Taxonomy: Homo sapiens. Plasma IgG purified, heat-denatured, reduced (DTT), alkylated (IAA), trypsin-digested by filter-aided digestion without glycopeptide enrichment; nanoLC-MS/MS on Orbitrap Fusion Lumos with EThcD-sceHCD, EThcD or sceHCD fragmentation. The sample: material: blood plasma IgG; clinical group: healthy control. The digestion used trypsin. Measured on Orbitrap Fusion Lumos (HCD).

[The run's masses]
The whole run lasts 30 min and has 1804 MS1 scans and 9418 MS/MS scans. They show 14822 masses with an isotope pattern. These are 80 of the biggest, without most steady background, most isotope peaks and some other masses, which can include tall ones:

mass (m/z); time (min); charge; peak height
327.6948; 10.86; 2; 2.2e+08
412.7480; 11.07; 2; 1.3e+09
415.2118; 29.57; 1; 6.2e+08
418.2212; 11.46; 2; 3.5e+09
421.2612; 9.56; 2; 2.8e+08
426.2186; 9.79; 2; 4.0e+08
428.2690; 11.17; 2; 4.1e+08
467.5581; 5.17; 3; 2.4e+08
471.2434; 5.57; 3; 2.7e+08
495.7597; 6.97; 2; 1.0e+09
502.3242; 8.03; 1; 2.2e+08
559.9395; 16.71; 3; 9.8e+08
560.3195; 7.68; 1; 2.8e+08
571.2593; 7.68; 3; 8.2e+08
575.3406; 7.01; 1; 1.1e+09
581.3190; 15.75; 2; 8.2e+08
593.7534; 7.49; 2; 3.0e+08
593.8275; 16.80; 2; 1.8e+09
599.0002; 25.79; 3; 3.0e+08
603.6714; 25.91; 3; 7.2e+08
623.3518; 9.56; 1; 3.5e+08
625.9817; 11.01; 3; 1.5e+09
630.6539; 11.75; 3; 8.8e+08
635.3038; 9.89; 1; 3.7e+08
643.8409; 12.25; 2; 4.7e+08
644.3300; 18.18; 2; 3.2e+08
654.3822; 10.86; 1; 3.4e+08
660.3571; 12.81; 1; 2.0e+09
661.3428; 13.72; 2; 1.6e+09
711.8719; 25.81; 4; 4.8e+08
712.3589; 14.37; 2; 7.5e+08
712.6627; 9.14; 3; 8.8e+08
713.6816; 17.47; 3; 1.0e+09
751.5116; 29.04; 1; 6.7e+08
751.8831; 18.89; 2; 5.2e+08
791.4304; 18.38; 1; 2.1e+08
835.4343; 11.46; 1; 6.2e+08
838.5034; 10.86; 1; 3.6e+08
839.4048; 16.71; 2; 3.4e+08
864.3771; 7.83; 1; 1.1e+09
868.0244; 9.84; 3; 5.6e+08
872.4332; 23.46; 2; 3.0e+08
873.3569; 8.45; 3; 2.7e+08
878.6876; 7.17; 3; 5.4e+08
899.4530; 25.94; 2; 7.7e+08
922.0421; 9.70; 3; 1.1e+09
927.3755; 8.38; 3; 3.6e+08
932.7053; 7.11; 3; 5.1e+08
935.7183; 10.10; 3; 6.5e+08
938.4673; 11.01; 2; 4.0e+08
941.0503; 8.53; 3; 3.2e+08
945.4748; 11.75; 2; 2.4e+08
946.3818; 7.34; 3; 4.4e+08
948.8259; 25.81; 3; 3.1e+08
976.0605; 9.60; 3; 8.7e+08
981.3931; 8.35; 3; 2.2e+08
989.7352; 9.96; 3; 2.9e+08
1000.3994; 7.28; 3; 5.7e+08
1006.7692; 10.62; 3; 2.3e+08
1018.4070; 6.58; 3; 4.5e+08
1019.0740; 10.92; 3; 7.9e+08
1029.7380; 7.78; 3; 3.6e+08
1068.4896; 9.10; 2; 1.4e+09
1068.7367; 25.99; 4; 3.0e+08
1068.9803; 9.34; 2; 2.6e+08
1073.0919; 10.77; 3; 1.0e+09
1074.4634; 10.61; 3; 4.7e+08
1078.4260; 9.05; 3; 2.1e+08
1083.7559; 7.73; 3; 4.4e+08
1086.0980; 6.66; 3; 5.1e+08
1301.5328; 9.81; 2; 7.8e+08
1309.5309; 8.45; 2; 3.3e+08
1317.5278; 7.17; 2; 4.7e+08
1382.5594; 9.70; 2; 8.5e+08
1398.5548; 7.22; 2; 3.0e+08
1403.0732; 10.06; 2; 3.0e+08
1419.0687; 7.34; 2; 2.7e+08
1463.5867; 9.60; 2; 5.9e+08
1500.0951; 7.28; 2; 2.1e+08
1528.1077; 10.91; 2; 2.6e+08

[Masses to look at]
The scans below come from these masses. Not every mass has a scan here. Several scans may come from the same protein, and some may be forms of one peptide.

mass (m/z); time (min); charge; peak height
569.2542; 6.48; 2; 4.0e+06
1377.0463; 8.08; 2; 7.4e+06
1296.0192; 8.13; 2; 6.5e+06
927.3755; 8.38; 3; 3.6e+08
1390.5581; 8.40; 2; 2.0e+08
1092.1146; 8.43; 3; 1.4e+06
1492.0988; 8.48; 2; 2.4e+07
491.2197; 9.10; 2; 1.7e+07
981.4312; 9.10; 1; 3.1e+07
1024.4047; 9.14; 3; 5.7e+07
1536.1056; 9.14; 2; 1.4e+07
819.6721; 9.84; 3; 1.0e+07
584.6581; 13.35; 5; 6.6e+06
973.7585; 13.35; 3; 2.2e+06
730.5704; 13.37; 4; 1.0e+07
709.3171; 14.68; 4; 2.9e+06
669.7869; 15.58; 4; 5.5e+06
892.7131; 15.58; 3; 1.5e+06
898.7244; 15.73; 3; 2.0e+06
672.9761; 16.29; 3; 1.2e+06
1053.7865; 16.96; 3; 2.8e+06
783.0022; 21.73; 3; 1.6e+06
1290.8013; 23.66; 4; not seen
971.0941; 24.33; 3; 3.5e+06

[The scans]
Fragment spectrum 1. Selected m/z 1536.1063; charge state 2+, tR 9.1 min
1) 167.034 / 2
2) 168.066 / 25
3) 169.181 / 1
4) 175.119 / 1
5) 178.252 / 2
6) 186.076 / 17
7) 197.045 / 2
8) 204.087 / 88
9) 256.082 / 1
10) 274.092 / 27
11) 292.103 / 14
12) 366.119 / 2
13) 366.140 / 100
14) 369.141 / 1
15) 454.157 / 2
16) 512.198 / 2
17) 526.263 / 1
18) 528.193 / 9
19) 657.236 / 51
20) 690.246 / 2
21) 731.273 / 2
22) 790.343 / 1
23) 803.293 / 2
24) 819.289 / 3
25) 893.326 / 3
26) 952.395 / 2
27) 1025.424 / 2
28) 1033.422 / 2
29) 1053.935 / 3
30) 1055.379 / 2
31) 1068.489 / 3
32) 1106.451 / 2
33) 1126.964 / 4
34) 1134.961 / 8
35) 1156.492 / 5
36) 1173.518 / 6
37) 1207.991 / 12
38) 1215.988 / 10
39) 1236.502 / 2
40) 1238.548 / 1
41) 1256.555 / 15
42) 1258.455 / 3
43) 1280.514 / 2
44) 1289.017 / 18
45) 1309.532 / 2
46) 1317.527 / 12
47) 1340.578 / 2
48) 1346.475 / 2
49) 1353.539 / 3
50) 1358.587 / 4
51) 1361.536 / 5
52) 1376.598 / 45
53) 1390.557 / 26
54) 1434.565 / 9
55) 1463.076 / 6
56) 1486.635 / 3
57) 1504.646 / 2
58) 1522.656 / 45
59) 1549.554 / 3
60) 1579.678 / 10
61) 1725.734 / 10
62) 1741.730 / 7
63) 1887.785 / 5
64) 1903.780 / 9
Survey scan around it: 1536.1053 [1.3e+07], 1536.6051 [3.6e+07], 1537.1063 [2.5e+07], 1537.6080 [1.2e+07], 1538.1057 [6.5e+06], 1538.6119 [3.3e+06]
First choice: EEQFN(HexNAc4Hex4Fuc1NeuAc1)STYR
Probability correct: 90%
Next best: none
Fragment matches: y1 (175.119), y4 (526.263), b3-H2O (369.141), ox HexNAc-2H2O (168.066), ox HexNAc-H2O (186.076), ox HexNAc (204.087), ox NeuAc-H2O (274.092), ox NeuAc (292.103), ox HexHexNAc (366.140), ox HexHexNAcFuc (512.198), ox Hex2HexNAc (528.193), ox HexHexNAcNeuAc (657.236), Y2++ (790.343), Y4++ (952.395), Y5++ (1033.422), Y0 (1173.518), Y1 (1376.598), Y1+Fuc (1522.656), Y2 (1579.678), Y2+Fuc (1725.734), Y3 (1741.730), Y4 (1903.780)

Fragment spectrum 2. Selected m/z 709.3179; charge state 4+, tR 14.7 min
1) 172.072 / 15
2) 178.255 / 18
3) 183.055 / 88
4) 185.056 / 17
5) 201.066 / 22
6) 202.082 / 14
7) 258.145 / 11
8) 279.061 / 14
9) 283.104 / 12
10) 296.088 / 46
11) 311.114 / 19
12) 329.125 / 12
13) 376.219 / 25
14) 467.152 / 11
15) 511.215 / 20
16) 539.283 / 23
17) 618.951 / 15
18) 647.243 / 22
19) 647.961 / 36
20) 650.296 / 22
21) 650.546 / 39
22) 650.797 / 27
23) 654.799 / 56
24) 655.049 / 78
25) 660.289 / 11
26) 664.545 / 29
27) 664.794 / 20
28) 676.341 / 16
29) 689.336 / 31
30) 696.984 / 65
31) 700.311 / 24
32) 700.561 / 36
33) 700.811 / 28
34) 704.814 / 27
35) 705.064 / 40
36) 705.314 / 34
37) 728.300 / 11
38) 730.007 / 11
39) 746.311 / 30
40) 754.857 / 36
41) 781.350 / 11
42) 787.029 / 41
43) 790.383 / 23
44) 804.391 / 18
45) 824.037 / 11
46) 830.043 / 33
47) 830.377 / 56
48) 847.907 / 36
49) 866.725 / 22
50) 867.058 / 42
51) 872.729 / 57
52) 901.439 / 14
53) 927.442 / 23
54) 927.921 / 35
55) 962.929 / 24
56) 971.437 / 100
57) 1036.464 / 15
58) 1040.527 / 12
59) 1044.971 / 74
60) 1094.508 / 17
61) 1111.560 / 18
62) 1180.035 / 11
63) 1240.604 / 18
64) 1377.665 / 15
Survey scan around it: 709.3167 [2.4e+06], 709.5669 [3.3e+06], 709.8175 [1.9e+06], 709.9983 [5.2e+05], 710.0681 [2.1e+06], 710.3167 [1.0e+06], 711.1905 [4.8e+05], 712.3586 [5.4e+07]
First choice: W(diox)QEGNVFSC(cam)SVMHEALHNHYTQK
Probability correct: 85%
Next best: none
Fragment matches: y3 (376.219), y4 (539.283), y5 (676.341), y6 (790.383), y7 (927.442), y8 (1040.527), y9 (1111.560), y10 (1240.604), y11 (1377.665), y11++ (689.336), y12++ (754.857), y13++ (804.391), y14++ (847.907), y15++ (927.921), y15+++ (618.951), y16++ (971.437), y16+++ (647.961), y17++ (1044.971), y17+++ (696.984), y18++ (1094.508), y18+++ (730.007), y20++ (1180.035), y20+++ (787.029), y21+++ (830.043), y22+++ (872.729), y22++++ (654.799), b5 (647.243), b6 (746.311), y2-NH3 (258.145), y16-NH3++ (962.929), y17-NH3++ (1036.464), b2-H2O (329.125), b6-H2O (728.300), precursor-H2O++++ (704.814), precursor-NH3++++ (705.064), int GN (172.072), y22++++ iso1 (655.049), precursor-NH3++++ iso1 (705.314), y21+++ iso1 (830.377)

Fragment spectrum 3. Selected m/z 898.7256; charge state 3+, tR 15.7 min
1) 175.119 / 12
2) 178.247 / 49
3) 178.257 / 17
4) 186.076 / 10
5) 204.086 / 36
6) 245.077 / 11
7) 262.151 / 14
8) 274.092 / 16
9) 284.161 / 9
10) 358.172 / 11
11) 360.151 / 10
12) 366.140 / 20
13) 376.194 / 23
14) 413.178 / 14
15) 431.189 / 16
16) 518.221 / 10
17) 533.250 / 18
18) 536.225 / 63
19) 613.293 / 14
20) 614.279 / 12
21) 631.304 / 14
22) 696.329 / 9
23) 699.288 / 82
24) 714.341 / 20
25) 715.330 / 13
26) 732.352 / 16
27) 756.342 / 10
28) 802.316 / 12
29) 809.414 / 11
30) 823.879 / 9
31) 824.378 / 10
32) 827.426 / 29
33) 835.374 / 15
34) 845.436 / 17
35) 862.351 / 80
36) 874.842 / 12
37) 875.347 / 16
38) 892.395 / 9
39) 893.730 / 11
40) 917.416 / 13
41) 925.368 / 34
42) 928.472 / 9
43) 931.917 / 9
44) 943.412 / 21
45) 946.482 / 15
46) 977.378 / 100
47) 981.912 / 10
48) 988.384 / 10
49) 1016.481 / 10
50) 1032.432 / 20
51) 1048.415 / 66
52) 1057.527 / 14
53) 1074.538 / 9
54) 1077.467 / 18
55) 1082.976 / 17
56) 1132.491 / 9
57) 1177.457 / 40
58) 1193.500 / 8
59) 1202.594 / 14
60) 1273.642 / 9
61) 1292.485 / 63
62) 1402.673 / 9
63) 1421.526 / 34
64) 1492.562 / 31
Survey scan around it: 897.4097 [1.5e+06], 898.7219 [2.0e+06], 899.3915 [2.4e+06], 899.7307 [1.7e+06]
First choice: SGNTASLTITGAQAEDEADYYC(cam)NSR
Probability correct: 99%
Next best: none
Fragment matches: y1 (175.119), y2 (262.151), y3 (376.194), y4 (536.225), y5 (699.288), y6 (862.351), y7 (977.378), y8 (1048.415), y9 (1177.457), y10 (1292.485), y11 (1421.526), y12 (1492.562), y15++ (874.842), y16++ (925.368), y17++ (981.912), y18++ (1032.432), y20++ (1132.491), b4 (360.151), b5 (431.189), b6 (518.221), b7 (631.304), b8 (732.352), b9 (845.436), b10 (946.482), b12 (1074.538), b13 (1202.594), b14 (1273.642), b15 (1402.673), b5-H2O (413.178), b7-H2O (613.293), b7-NH3 (614.279), b8-H2O (714.341), b8-NH3 (715.330), b9-H2O (827.426), b10-H2O (928.472), int ED (245.077), int TGAQ (358.172), y15++ iso1 (875.347)

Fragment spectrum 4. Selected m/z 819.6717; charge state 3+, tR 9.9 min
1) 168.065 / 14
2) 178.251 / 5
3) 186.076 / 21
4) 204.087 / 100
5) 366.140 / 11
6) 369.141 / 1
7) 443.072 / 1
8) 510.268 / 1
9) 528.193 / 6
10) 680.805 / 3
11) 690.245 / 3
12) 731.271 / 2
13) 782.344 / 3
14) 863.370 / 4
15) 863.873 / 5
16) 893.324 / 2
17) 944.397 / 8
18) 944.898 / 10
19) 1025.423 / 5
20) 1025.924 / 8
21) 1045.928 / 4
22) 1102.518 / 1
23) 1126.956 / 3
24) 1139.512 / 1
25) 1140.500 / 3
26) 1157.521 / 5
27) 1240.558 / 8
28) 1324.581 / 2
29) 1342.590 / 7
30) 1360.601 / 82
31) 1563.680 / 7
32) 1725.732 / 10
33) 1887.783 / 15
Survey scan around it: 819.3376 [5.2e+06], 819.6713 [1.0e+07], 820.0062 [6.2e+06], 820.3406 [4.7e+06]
First choice: none found

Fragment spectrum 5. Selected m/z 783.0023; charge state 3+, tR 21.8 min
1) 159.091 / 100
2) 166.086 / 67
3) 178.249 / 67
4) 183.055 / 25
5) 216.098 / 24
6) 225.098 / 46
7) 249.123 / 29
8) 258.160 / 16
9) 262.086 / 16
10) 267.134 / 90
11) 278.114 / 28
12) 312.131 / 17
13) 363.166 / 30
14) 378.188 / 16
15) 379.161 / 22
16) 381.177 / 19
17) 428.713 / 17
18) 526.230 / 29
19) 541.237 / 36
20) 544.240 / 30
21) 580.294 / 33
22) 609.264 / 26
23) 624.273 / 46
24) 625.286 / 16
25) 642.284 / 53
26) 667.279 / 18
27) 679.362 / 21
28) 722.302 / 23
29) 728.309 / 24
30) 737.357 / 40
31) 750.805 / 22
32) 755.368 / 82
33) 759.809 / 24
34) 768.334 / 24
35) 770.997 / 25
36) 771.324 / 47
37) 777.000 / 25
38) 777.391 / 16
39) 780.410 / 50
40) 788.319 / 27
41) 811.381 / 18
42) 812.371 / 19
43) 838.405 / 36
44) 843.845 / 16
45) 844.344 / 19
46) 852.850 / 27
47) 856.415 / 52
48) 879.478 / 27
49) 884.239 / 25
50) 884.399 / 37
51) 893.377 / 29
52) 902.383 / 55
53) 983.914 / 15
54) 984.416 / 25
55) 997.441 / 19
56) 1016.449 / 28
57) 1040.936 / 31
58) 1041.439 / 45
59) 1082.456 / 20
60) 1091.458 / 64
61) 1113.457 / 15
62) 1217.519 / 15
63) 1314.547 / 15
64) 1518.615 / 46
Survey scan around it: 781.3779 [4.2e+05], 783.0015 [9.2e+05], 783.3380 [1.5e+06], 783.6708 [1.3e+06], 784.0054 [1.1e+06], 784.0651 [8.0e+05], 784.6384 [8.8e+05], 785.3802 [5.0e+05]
First choice: SHSTQTLTC(cam)NSDGEWVYNTF
Probability correct: 99%
Next best: none
Fragment matches: y1 (166.086), y2 (267.134), y3 (381.177), y4 (544.240), b2 (225.098), b3 (312.131), b5 (541.237), b6 (642.284), b7 (755.368), b7++ (378.188), b8 (856.415), b8++ (428.713), b9 (1016.449), b11 (1217.519), b11++ (609.264), b14 (1518.615), b14++ (759.809), b15++ (852.850), b16++ (902.383), b17++ (983.914), b18++ (1040.936), b19++ (1091.458), y2-H2O (249.123), y3-H2O (363.166), y4-H2O (526.230), y6-H2O (811.381), y8-H2O (997.441), b6-H2O (624.273), b7-H2O (737.357), b8-H2O (838.405), b10-NH3 (1113.457), b12-H2O (1314.547), b14-H2O++ (750.805), b15-H2O++ (843.845), b15-NH3++ (844.344), b16-H2O++ (893.377), b19-H2O++ (1082.456), precursor-H2O+++ (777.000), int NT (216.098), int TC(cam) (262.086), int YN (278.114), int YNT (379.161), immonium W (159.091), b17++ iso1 (984.416), b18++ iso1 (1041.439)

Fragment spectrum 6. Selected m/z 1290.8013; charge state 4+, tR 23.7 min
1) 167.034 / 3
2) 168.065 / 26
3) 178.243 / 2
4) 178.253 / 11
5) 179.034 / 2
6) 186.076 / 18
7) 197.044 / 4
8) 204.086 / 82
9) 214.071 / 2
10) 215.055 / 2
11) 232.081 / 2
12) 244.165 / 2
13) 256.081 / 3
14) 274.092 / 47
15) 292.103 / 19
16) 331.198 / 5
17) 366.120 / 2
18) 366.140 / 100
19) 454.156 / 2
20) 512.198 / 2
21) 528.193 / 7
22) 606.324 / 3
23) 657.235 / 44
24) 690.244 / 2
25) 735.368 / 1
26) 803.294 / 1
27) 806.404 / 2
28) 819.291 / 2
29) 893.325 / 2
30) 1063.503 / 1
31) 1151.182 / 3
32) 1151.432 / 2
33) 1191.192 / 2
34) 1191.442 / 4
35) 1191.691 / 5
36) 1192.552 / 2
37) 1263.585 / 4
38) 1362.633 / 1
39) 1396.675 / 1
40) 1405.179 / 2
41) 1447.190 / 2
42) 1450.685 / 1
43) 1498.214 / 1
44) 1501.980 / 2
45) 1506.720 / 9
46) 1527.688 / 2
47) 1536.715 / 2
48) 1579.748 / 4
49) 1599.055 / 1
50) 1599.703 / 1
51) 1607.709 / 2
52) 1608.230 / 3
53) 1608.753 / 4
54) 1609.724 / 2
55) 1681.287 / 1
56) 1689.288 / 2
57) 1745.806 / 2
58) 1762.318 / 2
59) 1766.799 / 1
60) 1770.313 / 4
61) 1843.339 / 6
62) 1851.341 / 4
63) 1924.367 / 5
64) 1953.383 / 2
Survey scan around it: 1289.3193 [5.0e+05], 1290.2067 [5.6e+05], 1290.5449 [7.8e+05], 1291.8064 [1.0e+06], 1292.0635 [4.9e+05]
First choice: LPTQN(HexNAc4Hex5Fuc1NeuAc2)ITFQTESSVAEQEAEFQSPK
Probability correct: 90%
Next best: none
Fragment matches: y2 (244.165), y3 (331.198), y5 (606.324), y6 (735.368), y7 (806.404), y9 (1063.503), y10 (1192.552), y11 (1263.585), y14 (1536.715), y16 (1766.799), ox HexNAc-2H2O (168.065), ox HexNAc-H2O (186.076), ox HexNAc (204.086), ox NeuAc-H2O (274.092), ox NeuAc (292.103), ox HexHexNAc (366.140), ox HexHexNAcFuc (512.198), ox Hex2HexNAc (528.193), ox HexHexNAcNeuAc (657.235), Y0++ (1405.179), Y1++ (1506.720), Y1+Fuc++ (1579.748), Y2+Fuc++ (1681.287), Y3++ (1689.288), Y4++ (1770.313), Y5++ (1851.341)

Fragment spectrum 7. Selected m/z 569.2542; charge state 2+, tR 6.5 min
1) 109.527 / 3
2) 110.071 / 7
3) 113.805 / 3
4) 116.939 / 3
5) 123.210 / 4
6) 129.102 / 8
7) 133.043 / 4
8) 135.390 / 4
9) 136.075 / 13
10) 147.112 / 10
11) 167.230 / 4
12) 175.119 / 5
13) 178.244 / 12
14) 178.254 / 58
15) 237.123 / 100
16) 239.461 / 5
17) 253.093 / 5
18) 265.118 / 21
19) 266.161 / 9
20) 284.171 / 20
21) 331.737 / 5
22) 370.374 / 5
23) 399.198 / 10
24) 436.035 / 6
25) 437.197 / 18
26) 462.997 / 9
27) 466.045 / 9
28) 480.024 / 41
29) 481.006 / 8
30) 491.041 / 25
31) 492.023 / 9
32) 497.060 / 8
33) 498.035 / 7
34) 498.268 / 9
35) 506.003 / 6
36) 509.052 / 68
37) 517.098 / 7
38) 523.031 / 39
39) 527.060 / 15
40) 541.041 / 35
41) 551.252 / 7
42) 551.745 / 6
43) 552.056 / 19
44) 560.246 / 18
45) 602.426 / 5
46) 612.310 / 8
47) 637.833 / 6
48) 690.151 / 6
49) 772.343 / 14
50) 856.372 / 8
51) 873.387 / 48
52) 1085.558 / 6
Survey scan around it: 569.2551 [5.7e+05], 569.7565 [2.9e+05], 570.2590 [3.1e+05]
First choice: TYTC(cam)NVDHK
Probability correct: 99%
Next best: none
Fragment matches: y1 (147.112), y2 (284.171), y3 (399.198), y4 (498.268), y5 (612.310), y6 (772.343), y7 (873.387), y7++ (437.197), b2 (265.118), y1-H2O (129.102), y2-H2O (266.161), a2 (237.123), precursor-H2O++ (560.246), immonium H (110.071), immonium C(cam) (133.043), immonium Y (136.075)

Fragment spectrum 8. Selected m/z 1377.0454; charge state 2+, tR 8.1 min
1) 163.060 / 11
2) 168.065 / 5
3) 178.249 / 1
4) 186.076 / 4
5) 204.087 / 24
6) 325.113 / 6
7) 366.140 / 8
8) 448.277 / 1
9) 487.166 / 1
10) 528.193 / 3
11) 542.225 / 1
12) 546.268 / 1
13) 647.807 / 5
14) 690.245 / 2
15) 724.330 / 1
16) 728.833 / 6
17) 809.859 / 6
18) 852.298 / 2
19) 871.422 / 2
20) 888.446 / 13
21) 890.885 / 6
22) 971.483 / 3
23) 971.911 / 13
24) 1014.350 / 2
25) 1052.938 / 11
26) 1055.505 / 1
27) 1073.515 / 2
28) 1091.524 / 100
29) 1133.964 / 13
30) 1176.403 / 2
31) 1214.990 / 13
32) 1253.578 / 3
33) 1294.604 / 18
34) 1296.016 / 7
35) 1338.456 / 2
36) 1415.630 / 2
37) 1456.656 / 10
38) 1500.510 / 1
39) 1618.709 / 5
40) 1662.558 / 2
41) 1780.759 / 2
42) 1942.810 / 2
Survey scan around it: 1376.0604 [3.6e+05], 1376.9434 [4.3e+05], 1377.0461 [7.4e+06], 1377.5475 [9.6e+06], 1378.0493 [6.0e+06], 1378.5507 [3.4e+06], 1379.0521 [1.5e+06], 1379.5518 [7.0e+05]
First choice: no confident match

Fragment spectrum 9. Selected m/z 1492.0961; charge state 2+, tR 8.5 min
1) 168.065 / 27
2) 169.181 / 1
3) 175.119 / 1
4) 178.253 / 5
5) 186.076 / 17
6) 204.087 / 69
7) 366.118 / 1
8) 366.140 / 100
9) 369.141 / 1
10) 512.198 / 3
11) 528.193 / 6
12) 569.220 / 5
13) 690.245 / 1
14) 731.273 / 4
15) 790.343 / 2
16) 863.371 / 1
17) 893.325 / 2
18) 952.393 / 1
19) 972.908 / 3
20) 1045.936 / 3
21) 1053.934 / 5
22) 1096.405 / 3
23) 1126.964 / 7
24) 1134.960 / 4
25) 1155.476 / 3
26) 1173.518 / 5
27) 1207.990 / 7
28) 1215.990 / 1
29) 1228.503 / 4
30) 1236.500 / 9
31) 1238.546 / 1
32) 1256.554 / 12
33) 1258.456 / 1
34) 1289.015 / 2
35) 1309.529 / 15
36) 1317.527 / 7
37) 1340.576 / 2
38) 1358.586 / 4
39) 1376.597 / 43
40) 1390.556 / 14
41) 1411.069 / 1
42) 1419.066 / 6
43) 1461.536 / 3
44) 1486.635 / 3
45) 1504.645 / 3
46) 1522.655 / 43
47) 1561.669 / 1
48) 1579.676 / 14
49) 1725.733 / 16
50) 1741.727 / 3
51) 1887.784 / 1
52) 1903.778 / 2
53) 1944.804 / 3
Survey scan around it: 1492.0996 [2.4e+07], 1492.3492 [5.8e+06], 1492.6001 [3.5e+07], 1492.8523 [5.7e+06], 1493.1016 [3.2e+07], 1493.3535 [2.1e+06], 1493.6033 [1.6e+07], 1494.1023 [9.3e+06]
First choice: unidentified

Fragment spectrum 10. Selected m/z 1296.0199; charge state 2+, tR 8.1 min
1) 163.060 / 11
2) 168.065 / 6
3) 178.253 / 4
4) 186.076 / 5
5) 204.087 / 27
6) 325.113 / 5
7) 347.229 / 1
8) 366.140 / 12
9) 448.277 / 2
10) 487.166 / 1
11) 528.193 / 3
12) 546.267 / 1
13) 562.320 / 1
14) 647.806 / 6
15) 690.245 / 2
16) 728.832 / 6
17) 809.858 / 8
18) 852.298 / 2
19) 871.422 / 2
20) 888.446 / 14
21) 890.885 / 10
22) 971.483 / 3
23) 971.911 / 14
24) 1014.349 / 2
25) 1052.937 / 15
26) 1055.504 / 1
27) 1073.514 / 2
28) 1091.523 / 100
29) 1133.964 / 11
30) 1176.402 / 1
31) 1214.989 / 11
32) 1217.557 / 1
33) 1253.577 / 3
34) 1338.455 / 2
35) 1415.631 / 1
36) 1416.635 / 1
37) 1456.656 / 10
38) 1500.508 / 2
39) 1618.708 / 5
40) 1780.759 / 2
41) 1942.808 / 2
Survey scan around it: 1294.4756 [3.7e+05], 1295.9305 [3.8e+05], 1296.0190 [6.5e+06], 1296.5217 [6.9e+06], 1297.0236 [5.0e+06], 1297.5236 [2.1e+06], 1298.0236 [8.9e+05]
First choice: unidentified

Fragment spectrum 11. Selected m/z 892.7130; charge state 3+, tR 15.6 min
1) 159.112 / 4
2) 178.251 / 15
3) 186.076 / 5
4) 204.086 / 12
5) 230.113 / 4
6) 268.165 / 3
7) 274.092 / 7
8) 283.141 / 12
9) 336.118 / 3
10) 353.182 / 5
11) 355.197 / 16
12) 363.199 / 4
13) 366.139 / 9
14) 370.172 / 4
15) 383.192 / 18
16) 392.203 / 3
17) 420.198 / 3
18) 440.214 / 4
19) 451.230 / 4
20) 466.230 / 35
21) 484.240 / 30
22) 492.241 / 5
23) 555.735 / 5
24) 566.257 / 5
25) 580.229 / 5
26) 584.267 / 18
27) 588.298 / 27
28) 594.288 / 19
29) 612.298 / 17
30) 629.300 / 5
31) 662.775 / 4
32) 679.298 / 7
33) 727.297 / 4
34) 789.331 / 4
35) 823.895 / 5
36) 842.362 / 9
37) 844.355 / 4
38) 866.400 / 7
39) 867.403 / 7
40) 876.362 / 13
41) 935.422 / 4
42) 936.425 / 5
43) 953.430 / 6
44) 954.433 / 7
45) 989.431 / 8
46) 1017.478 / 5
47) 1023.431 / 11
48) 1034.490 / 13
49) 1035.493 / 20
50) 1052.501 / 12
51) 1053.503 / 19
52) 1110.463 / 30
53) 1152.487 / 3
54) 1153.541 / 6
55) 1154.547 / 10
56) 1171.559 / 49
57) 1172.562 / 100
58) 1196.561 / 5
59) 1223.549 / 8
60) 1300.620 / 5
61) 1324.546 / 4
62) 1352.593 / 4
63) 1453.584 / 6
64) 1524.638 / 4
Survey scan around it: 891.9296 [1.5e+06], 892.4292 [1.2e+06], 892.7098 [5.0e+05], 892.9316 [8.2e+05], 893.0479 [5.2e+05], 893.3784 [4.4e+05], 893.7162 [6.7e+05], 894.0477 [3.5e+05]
First choice: PANHC(cam)VYFYGDEISFSC(cam)HETSR
Probability correct: 99%
Next best: none
Fragment matches: y3 (363.199), y4 (492.241), y5 (629.300), y6 (789.331), y7 (876.362), y8 (1023.431), y9 (1110.463), y9++ (555.735), y10 (1223.549), y11 (1352.593), y13 (1524.638), y14++ (844.355), b3 (283.141), b4 (420.198), b5 (580.229), b6 (679.298), b7 (842.362), b8 (989.431), b9 (1152.487), b11 (1324.546), b11++ (662.775), b12 (1453.584), b12++ (727.297), a4 (392.203), int YGD (336.118)

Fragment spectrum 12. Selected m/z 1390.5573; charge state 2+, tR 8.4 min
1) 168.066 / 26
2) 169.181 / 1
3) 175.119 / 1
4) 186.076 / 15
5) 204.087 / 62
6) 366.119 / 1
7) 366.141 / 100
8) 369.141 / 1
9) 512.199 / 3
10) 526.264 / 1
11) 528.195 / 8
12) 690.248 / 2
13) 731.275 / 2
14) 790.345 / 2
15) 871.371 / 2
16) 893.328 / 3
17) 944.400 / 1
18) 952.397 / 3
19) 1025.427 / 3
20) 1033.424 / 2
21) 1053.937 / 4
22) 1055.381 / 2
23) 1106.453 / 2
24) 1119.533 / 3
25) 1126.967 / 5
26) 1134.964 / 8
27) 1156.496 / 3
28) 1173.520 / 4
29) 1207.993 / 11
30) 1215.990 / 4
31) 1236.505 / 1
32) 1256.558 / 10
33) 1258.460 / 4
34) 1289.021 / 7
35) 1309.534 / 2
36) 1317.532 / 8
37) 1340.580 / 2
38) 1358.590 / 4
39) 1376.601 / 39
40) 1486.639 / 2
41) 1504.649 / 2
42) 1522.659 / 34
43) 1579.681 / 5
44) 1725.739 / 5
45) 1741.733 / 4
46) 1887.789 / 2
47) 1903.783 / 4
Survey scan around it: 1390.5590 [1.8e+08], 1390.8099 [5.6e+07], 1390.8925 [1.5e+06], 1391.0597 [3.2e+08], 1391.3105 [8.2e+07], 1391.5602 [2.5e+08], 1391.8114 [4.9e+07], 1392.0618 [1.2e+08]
First choice: EEQFN(HexNAc4Hex4Fuc1)STYR
Probability correct: 90%
Next best: none
Fragment matches: y1 (175.119), y4 (526.264), b3-H2O (369.141), ox HexNAc-2H2O (168.066), ox HexNAc-H2O (186.076), ox HexNAc (204.087), ox HexHexNAc (366.141), ox HexHexNAcFuc (512.199), ox Hex2HexNAc (528.195), Y2++ (790.345), Y3++ (871.371), Y4++ (952.397), Y5++ (1033.424), Y0 (1173.520), Y1 (1376.601), Y1+Fuc (1522.659), Y2 (1579.681), Y2+Fuc (1725.739), Y3 (1741.733), Y4 (1903.783)

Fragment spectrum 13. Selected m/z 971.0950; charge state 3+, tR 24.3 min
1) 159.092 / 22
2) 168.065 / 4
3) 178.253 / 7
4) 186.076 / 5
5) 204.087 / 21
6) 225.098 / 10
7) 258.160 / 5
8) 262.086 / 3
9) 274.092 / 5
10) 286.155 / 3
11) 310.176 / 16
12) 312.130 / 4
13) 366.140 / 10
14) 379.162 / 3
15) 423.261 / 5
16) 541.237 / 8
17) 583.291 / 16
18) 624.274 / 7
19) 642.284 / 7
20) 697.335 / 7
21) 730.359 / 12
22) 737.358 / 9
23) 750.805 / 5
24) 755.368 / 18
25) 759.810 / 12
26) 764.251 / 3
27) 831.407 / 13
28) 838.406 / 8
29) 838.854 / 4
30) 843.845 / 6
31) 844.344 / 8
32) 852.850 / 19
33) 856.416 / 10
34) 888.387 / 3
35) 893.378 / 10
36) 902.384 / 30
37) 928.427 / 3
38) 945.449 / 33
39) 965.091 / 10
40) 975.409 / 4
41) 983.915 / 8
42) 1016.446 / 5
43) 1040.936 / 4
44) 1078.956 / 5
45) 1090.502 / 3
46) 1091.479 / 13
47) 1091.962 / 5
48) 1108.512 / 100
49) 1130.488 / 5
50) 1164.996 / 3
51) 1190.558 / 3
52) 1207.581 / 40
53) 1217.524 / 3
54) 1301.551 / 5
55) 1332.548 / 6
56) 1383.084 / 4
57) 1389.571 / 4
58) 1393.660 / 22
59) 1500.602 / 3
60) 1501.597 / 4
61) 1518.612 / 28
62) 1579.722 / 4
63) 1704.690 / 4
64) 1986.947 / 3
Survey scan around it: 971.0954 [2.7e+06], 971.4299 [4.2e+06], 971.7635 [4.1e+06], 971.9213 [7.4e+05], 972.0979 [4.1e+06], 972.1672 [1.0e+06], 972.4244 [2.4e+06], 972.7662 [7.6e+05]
Relative to scan 5, the neutral mass is about 564.28 Da heavier. Recurring here: scan 5's b9, b11, b14, b14++, b15++, b16++, b17++ and b18++. Shifted by that mass: that scan's y1 to 730.359 (y5 here), y2 to 831.407 (y6 here), y3 to 945.449 (y7 here), y4 to 1108.512 (y8 here).
First choice: SHSTQTLTC(cam)NSDGEWVYNTFC(cam)IYK
Probability correct: 99%
Next best: none
Fragment matches: y2 (310.176), y3 (423.261), y4 (583.291), y5 (730.359), y6 (831.407), y7 (945.449), y8 (1108.512), y9 (1207.581), y10 (1393.660), y10++ (697.335), y12 (1579.722), y17++ (1078.956), b2 (225.098), b3 (312.130), b5 (541.237), b6 (642.284), b7 (755.368), b8 (856.416), b9 (1016.446), b10 (1130.488), b11 (1217.524), b12 (1332.548), b13 (1389.571), b14 (1518.612), b14++ (759.810), b15 (1704.690), b15++ (852.850), b16++ (902.384), b17++ (983.915), b18++ (1040.936), b20++ (1164.996), b22++ (1301.551), b23++ (1383.084), y7-NH3 (928.427), y8-H2O (1090.502), y9-NH3 (1190.558), b6-H2O (624.274), b7-H2O (737.358), b8-H2O (838.406), b14-H2O (1500.602), b14-NH3 (1501.597), b14-H2O++ (750.805), b15-H2O++ (843.845), b15-NH3++ (844.344), b16-H2O++ (893.378), b17-NH3++ (975.409), precursor-H2O+++ (965.091), int WV-CO (258.160), int TC(cam) (262.086), int WV (286.155), int YNT (379.162), immonium W (159.092)

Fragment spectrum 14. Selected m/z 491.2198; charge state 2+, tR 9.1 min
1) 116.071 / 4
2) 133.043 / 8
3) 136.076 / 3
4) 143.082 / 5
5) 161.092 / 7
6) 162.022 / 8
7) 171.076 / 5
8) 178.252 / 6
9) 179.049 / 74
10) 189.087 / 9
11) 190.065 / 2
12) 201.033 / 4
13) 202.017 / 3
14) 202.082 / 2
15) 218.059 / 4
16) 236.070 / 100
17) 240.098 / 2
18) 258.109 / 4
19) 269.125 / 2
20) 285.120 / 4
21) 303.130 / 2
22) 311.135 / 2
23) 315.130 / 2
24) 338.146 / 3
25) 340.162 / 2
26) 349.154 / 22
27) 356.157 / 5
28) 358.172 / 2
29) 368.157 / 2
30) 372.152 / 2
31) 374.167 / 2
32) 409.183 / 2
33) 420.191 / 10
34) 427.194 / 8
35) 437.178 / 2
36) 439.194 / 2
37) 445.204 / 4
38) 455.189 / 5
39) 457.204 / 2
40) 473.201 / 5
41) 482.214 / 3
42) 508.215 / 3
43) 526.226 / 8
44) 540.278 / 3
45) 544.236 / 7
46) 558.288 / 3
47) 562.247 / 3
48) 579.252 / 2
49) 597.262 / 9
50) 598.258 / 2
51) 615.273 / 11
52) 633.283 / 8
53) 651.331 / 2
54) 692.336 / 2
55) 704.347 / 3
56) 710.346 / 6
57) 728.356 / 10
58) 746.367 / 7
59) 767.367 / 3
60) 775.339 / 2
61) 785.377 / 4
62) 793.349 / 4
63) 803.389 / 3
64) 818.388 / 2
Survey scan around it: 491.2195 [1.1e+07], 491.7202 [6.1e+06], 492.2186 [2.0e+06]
First choice: STSGGTAALGC(cam)
Probability correct: 99%
Next best: none
Fragment matches: y1 (179.049), y2 (236.070), y3 (349.154), y4 (420.191), y9 (793.349), b2 (189.087), b7 (562.247), b8 (633.283), b9 (746.367), b10 (803.389), y2-H2O (218.059), y9-H2O (775.339), b2-H2O (171.076), b3-H2O (258.109), b4-H2O (315.130), b5-H2O (372.152), b6-H2O (473.201), b7-H2O (544.236), b8-H2O (615.273), b9-H2O (728.356), b10-H2O (785.377), a2 (161.092), precursor-H2O++ (482.214), int AA (143.082), int SGG (202.082), int TSGG (303.130), immonium C(cam) (133.043)

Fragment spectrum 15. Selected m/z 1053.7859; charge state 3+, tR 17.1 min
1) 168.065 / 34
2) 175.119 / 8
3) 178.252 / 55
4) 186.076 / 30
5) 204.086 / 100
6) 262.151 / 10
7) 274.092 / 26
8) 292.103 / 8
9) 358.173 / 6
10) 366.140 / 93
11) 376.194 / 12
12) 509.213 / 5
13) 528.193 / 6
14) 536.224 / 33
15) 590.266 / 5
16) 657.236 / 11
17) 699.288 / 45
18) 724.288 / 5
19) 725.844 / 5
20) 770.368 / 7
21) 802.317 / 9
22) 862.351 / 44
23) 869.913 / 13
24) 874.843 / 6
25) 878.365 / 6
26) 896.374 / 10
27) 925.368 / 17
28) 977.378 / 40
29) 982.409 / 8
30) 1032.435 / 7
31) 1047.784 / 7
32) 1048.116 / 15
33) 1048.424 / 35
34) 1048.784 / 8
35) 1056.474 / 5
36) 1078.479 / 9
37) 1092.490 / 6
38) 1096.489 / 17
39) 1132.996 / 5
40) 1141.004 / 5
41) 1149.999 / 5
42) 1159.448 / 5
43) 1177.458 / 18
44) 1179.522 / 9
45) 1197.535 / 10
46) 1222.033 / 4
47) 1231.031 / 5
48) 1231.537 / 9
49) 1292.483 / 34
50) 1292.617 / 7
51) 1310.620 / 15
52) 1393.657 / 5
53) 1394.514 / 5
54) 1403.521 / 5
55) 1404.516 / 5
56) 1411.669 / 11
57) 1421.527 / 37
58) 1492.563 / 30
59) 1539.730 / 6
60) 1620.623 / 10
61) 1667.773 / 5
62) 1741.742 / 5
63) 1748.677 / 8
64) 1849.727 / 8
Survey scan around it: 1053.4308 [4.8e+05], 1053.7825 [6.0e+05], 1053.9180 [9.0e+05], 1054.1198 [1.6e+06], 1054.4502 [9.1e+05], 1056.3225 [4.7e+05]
Against scan 3, the neutral mass is about 465.18 Da heavier. The peaks in common include that scan's y8, y9, y10, y11, y12, y15++, y16++ and y18++. Moved by the same mass: scan 3's b5 to 896.374 (b10 here), b7 to 1096.489 (b12 here), b8 to 1197.535 (b13 here), b9 to 1310.620 (b14 here), b10 to 1411.669 (b15 here).
First choice: FSGSSSGNTASLTITGAQAEDEADYYC(cam)NSR
Probability correct: 99%
Next best: none
Fragment matches: y1 (175.119), y2 (262.151), y3 (376.194), y4 (536.224), y5 (699.288), y6 (862.351), y7 (977.378), y8 (1048.424), y9 (1177.458), y10 (1292.483), y11 (1421.527), y12 (1492.563), y13 (1620.623), y15 (1748.677), y15++ (874.843), y16 (1849.727), y16++ (925.368), y18++ (1032.435), b8 (724.288), b10 (896.374), b12 (1096.489), b13 (1197.535), b14 (1310.620), b15 (1411.669), b17 (1539.730), b18 (1667.773), y9-H2O (1159.448), y11-H2O (1403.521), b10-H2O (878.365), b12-H2O (1078.479), b13-H2O (1179.522), b14-H2O (1292.617), b15-H2O (1393.657), precursor-H2O+++ (1047.784), precursor-NH3+++ (1048.116), int TGAQ (358.173), y11-H2O iso1 (1404.516)

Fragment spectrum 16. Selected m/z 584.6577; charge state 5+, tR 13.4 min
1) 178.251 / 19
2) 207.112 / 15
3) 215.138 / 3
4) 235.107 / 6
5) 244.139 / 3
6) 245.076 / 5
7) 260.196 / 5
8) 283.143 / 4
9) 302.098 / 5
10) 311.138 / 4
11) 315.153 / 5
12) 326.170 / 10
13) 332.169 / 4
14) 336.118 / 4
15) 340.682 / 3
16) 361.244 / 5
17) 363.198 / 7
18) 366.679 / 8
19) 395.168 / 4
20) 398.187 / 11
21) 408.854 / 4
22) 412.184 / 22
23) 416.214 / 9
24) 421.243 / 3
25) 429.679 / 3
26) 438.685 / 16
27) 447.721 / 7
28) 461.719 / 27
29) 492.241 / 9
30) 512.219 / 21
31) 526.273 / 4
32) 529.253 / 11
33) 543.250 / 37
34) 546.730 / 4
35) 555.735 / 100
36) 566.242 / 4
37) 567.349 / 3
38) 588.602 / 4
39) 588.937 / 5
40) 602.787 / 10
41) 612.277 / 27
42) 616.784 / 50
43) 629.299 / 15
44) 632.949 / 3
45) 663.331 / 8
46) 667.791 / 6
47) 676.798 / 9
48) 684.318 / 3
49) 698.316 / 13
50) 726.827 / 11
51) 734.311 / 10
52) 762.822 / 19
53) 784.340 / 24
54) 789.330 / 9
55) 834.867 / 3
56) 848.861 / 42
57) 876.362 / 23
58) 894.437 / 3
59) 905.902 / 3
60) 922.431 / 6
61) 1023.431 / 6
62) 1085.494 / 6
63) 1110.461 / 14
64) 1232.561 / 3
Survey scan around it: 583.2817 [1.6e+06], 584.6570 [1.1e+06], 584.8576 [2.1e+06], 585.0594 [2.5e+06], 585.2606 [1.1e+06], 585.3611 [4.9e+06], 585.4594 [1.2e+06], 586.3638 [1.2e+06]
Compared with scan 11, the neutral mass is about 243.13 Da heavier. The peaks in common include scan 11's y3, y4, y5, y6, y7, y8, y9 and y9++. Moved by the same mass: scan 11's b3 to 526.273 (b5 here), b4 to 663.331 (b6 here), b6 to 922.431 (b8 here), b7 to 1085.494 (b9 here), b8 to 1232.561 (b10 here).
First choice: SRPANHC(cam)VYFYGDEISFSC(cam)HETSR
Probability correct: 99%
Next best: none
Fragment matches: y3 (363.198), y4 (492.241), y5 (629.299), y5++ (315.153), y6 (789.330), y6++ (395.168), y7 (876.362), y7++ (438.685), y8 (1023.431), y8++ (512.219), y9 (1110.461), y9++ (555.735), y10++ (612.277), y11++ (676.798), y12++ (734.311), y13++ (762.822), b2 (244.139), b5 (526.273), b6 (663.331), b6++ (332.169), b7++ (412.184), b8 (922.431), b8++ (461.719), b9 (1085.494), b9++ (543.250), b10 (1232.561), b10++ (616.784), b11++ (698.316), b12++ (726.827), b13++ (784.340), b14++ (848.861), b14+++ (566.242), b16+++ (632.949), y7-H2O++ (429.679), y9-H2O++ (546.730), y11-H2O++ (667.791), a8 (894.437), int SF-CO (207.112), int SF (235.107), int DE (245.076), int YF-CO (283.143), int GDE (302.098), int YF (311.138), int YGD (336.118)

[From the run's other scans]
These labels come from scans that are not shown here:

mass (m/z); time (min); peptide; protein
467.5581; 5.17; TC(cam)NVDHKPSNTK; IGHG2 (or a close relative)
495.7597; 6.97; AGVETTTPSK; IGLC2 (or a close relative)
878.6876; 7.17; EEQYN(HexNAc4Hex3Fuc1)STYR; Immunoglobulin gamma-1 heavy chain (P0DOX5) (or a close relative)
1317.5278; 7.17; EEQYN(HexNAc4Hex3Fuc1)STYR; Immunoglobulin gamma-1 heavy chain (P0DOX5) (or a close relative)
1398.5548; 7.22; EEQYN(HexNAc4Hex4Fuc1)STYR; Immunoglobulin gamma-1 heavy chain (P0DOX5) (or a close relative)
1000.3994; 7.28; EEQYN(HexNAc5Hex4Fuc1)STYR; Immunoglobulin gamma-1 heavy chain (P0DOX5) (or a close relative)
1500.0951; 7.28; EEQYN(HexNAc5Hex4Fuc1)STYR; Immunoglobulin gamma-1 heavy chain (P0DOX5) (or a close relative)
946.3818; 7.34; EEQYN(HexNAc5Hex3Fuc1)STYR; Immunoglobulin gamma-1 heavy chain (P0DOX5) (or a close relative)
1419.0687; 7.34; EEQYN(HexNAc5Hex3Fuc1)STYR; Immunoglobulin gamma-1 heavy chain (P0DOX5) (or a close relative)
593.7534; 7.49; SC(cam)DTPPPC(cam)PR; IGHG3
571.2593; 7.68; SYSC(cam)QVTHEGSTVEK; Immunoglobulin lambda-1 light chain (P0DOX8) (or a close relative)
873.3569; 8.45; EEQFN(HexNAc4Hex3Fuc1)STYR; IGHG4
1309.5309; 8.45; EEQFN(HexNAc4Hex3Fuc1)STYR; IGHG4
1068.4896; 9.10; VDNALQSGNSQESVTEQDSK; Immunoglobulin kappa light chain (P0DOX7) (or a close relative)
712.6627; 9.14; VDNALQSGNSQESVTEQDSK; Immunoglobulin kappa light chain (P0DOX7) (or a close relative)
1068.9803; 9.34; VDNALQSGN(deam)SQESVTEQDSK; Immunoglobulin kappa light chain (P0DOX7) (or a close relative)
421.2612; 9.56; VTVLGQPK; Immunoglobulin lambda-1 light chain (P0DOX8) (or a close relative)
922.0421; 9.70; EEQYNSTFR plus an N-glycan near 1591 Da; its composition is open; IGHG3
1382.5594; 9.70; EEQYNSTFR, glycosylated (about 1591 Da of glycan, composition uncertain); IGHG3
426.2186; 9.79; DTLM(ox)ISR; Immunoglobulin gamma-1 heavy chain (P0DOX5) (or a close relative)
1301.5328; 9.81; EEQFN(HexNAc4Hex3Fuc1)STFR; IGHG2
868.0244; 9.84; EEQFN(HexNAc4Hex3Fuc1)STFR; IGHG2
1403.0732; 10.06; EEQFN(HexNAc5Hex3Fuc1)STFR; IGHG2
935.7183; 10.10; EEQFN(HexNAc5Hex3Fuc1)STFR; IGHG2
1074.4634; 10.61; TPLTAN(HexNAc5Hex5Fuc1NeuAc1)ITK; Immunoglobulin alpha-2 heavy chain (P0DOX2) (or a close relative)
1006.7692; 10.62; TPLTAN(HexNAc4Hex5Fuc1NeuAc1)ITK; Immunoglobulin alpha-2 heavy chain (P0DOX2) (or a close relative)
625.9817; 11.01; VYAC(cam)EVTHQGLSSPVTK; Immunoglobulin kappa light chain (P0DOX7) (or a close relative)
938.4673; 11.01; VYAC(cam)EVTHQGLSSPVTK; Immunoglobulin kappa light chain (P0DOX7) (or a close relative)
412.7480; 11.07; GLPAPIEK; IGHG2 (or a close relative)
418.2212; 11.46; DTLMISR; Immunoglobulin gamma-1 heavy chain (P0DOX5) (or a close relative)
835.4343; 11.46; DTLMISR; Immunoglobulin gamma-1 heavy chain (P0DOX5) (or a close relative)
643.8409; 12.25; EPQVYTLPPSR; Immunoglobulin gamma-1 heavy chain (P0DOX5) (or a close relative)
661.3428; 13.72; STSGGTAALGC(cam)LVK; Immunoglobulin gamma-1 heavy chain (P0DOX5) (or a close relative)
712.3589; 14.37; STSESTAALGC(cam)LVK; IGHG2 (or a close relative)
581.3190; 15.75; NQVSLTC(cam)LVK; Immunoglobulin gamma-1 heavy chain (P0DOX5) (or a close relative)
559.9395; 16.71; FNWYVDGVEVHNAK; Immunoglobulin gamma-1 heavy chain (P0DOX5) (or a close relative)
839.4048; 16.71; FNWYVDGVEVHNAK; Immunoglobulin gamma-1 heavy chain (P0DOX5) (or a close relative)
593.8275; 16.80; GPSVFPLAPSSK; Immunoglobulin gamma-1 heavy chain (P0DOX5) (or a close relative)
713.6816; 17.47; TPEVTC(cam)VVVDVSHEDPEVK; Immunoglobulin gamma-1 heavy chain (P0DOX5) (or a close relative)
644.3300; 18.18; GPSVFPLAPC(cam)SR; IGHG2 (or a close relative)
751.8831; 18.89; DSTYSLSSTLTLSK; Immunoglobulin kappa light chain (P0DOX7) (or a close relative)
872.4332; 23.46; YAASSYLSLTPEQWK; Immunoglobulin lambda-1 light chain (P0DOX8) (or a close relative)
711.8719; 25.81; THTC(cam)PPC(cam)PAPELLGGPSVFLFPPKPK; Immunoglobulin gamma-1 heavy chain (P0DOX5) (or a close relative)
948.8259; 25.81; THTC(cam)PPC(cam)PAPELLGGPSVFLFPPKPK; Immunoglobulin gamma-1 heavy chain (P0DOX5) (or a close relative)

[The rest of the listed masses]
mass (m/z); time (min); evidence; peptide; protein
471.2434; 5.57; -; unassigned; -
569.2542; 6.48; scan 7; TYTC(cam)NVDHK; IGHG2 (or a close relative)
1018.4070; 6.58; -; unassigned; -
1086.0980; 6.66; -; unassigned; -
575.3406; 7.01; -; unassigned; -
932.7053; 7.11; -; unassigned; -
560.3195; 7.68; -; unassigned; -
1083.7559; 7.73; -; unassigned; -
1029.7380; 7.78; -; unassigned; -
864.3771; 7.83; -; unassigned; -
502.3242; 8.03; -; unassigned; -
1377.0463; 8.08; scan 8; unassigned; -
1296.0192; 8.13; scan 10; unassigned; -
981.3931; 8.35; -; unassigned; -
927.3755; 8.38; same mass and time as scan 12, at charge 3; EEQFN(HexNAc4Hex4Fuc1)STYR; IGHG4
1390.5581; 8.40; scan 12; EEQFN(HexNAc4Hex4Fuc1)STYR; IGHG4
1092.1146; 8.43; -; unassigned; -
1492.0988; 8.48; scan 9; unassigned; -
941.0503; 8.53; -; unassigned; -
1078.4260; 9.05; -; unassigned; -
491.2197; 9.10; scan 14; STSGGTAALGC(cam); Immunoglobulin gamma-1 heavy chain (P0DOX5) (or a close relative)
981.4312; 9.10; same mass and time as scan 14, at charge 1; STSGGTAALGC(cam); Immunoglobulin gamma-1 heavy chain (P0DOX5) (or a close relative)
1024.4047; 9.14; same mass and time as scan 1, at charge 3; EEQFN(HexNAc4Hex4Fuc1NeuAc1)STYR; IGHG4
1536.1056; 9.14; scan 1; EEQFN(HexNAc4Hex4Fuc1NeuAc1)STYR; IGHG4
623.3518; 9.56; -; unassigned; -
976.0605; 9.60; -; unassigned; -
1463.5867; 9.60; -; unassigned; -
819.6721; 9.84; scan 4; unassigned; -
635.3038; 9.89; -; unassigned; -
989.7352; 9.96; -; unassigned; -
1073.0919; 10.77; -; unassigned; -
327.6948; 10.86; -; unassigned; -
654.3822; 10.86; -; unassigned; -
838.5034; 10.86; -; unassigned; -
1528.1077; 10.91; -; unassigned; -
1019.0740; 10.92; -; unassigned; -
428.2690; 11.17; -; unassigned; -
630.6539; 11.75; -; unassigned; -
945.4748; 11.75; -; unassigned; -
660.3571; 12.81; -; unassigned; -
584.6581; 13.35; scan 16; SRPANHC(cam)VYFYGDEISFSC(cam)HETSR; C4BPA
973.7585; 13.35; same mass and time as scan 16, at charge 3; SRPANHC(cam)VYFYGDEISFSC(cam)HETSR; C4BPA
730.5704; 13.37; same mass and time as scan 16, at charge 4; SRPANHC(cam)VYFYGDEISFSC(cam)HETSR; C4BPA
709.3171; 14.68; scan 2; W(diox)QEGNVFSC(cam)SVMHEALHNHYTQK; IGHG4
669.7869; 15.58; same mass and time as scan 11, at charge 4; PANHC(cam)VYFYGDEISFSC(cam)HETSR; C4BPA
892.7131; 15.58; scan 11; PANHC(cam)VYFYGDEISFSC(cam)HETSR; C4BPA
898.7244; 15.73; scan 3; SGNTASLTITGAQAEDEADYYC(cam)NSR; IGLV3-19
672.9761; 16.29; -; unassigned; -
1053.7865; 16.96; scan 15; FSGSSSGNTASLTITGAQAEDEADYYC(cam)NSR; IGLV3-19
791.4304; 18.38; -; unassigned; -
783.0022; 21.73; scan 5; SHSTQTLTC(cam)NSDGEWVYNTF; C4BPA
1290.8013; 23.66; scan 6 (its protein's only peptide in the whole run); LPTQN(HexNAc4Hex5Fuc1NeuAc2)ITFQTESSVAEQEAEFQSPK; ITIH4 (rests on one peptide)
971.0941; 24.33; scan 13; SHSTQTLTC(cam)NSDGEWVYNTFC(cam)IYK; C4BPA
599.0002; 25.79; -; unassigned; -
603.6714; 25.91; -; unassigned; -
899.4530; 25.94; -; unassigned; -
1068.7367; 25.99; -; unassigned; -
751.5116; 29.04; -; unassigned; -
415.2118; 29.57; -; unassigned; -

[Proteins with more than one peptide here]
- Scans 1, 2 and 12: 2 peptides of Immunoglobulin heavy constant gamma 4 (IGHG4, P01861). These scans cover residues 173-181 and 297-319 of its 396 residues.
- Scans 3 and 15: 2 peptides of Immunoglobulin lambda variable 3-19 (IGLV3-19, P01714). These scans cover residues 80-109 of its 112 residues.
- Scans 5, 11, 13 and 16: 4 peptides of C4b-binding protein alpha chain (C4BPA, P04003). These scans cover residues 88-111 and 381-404 of its 597 residues.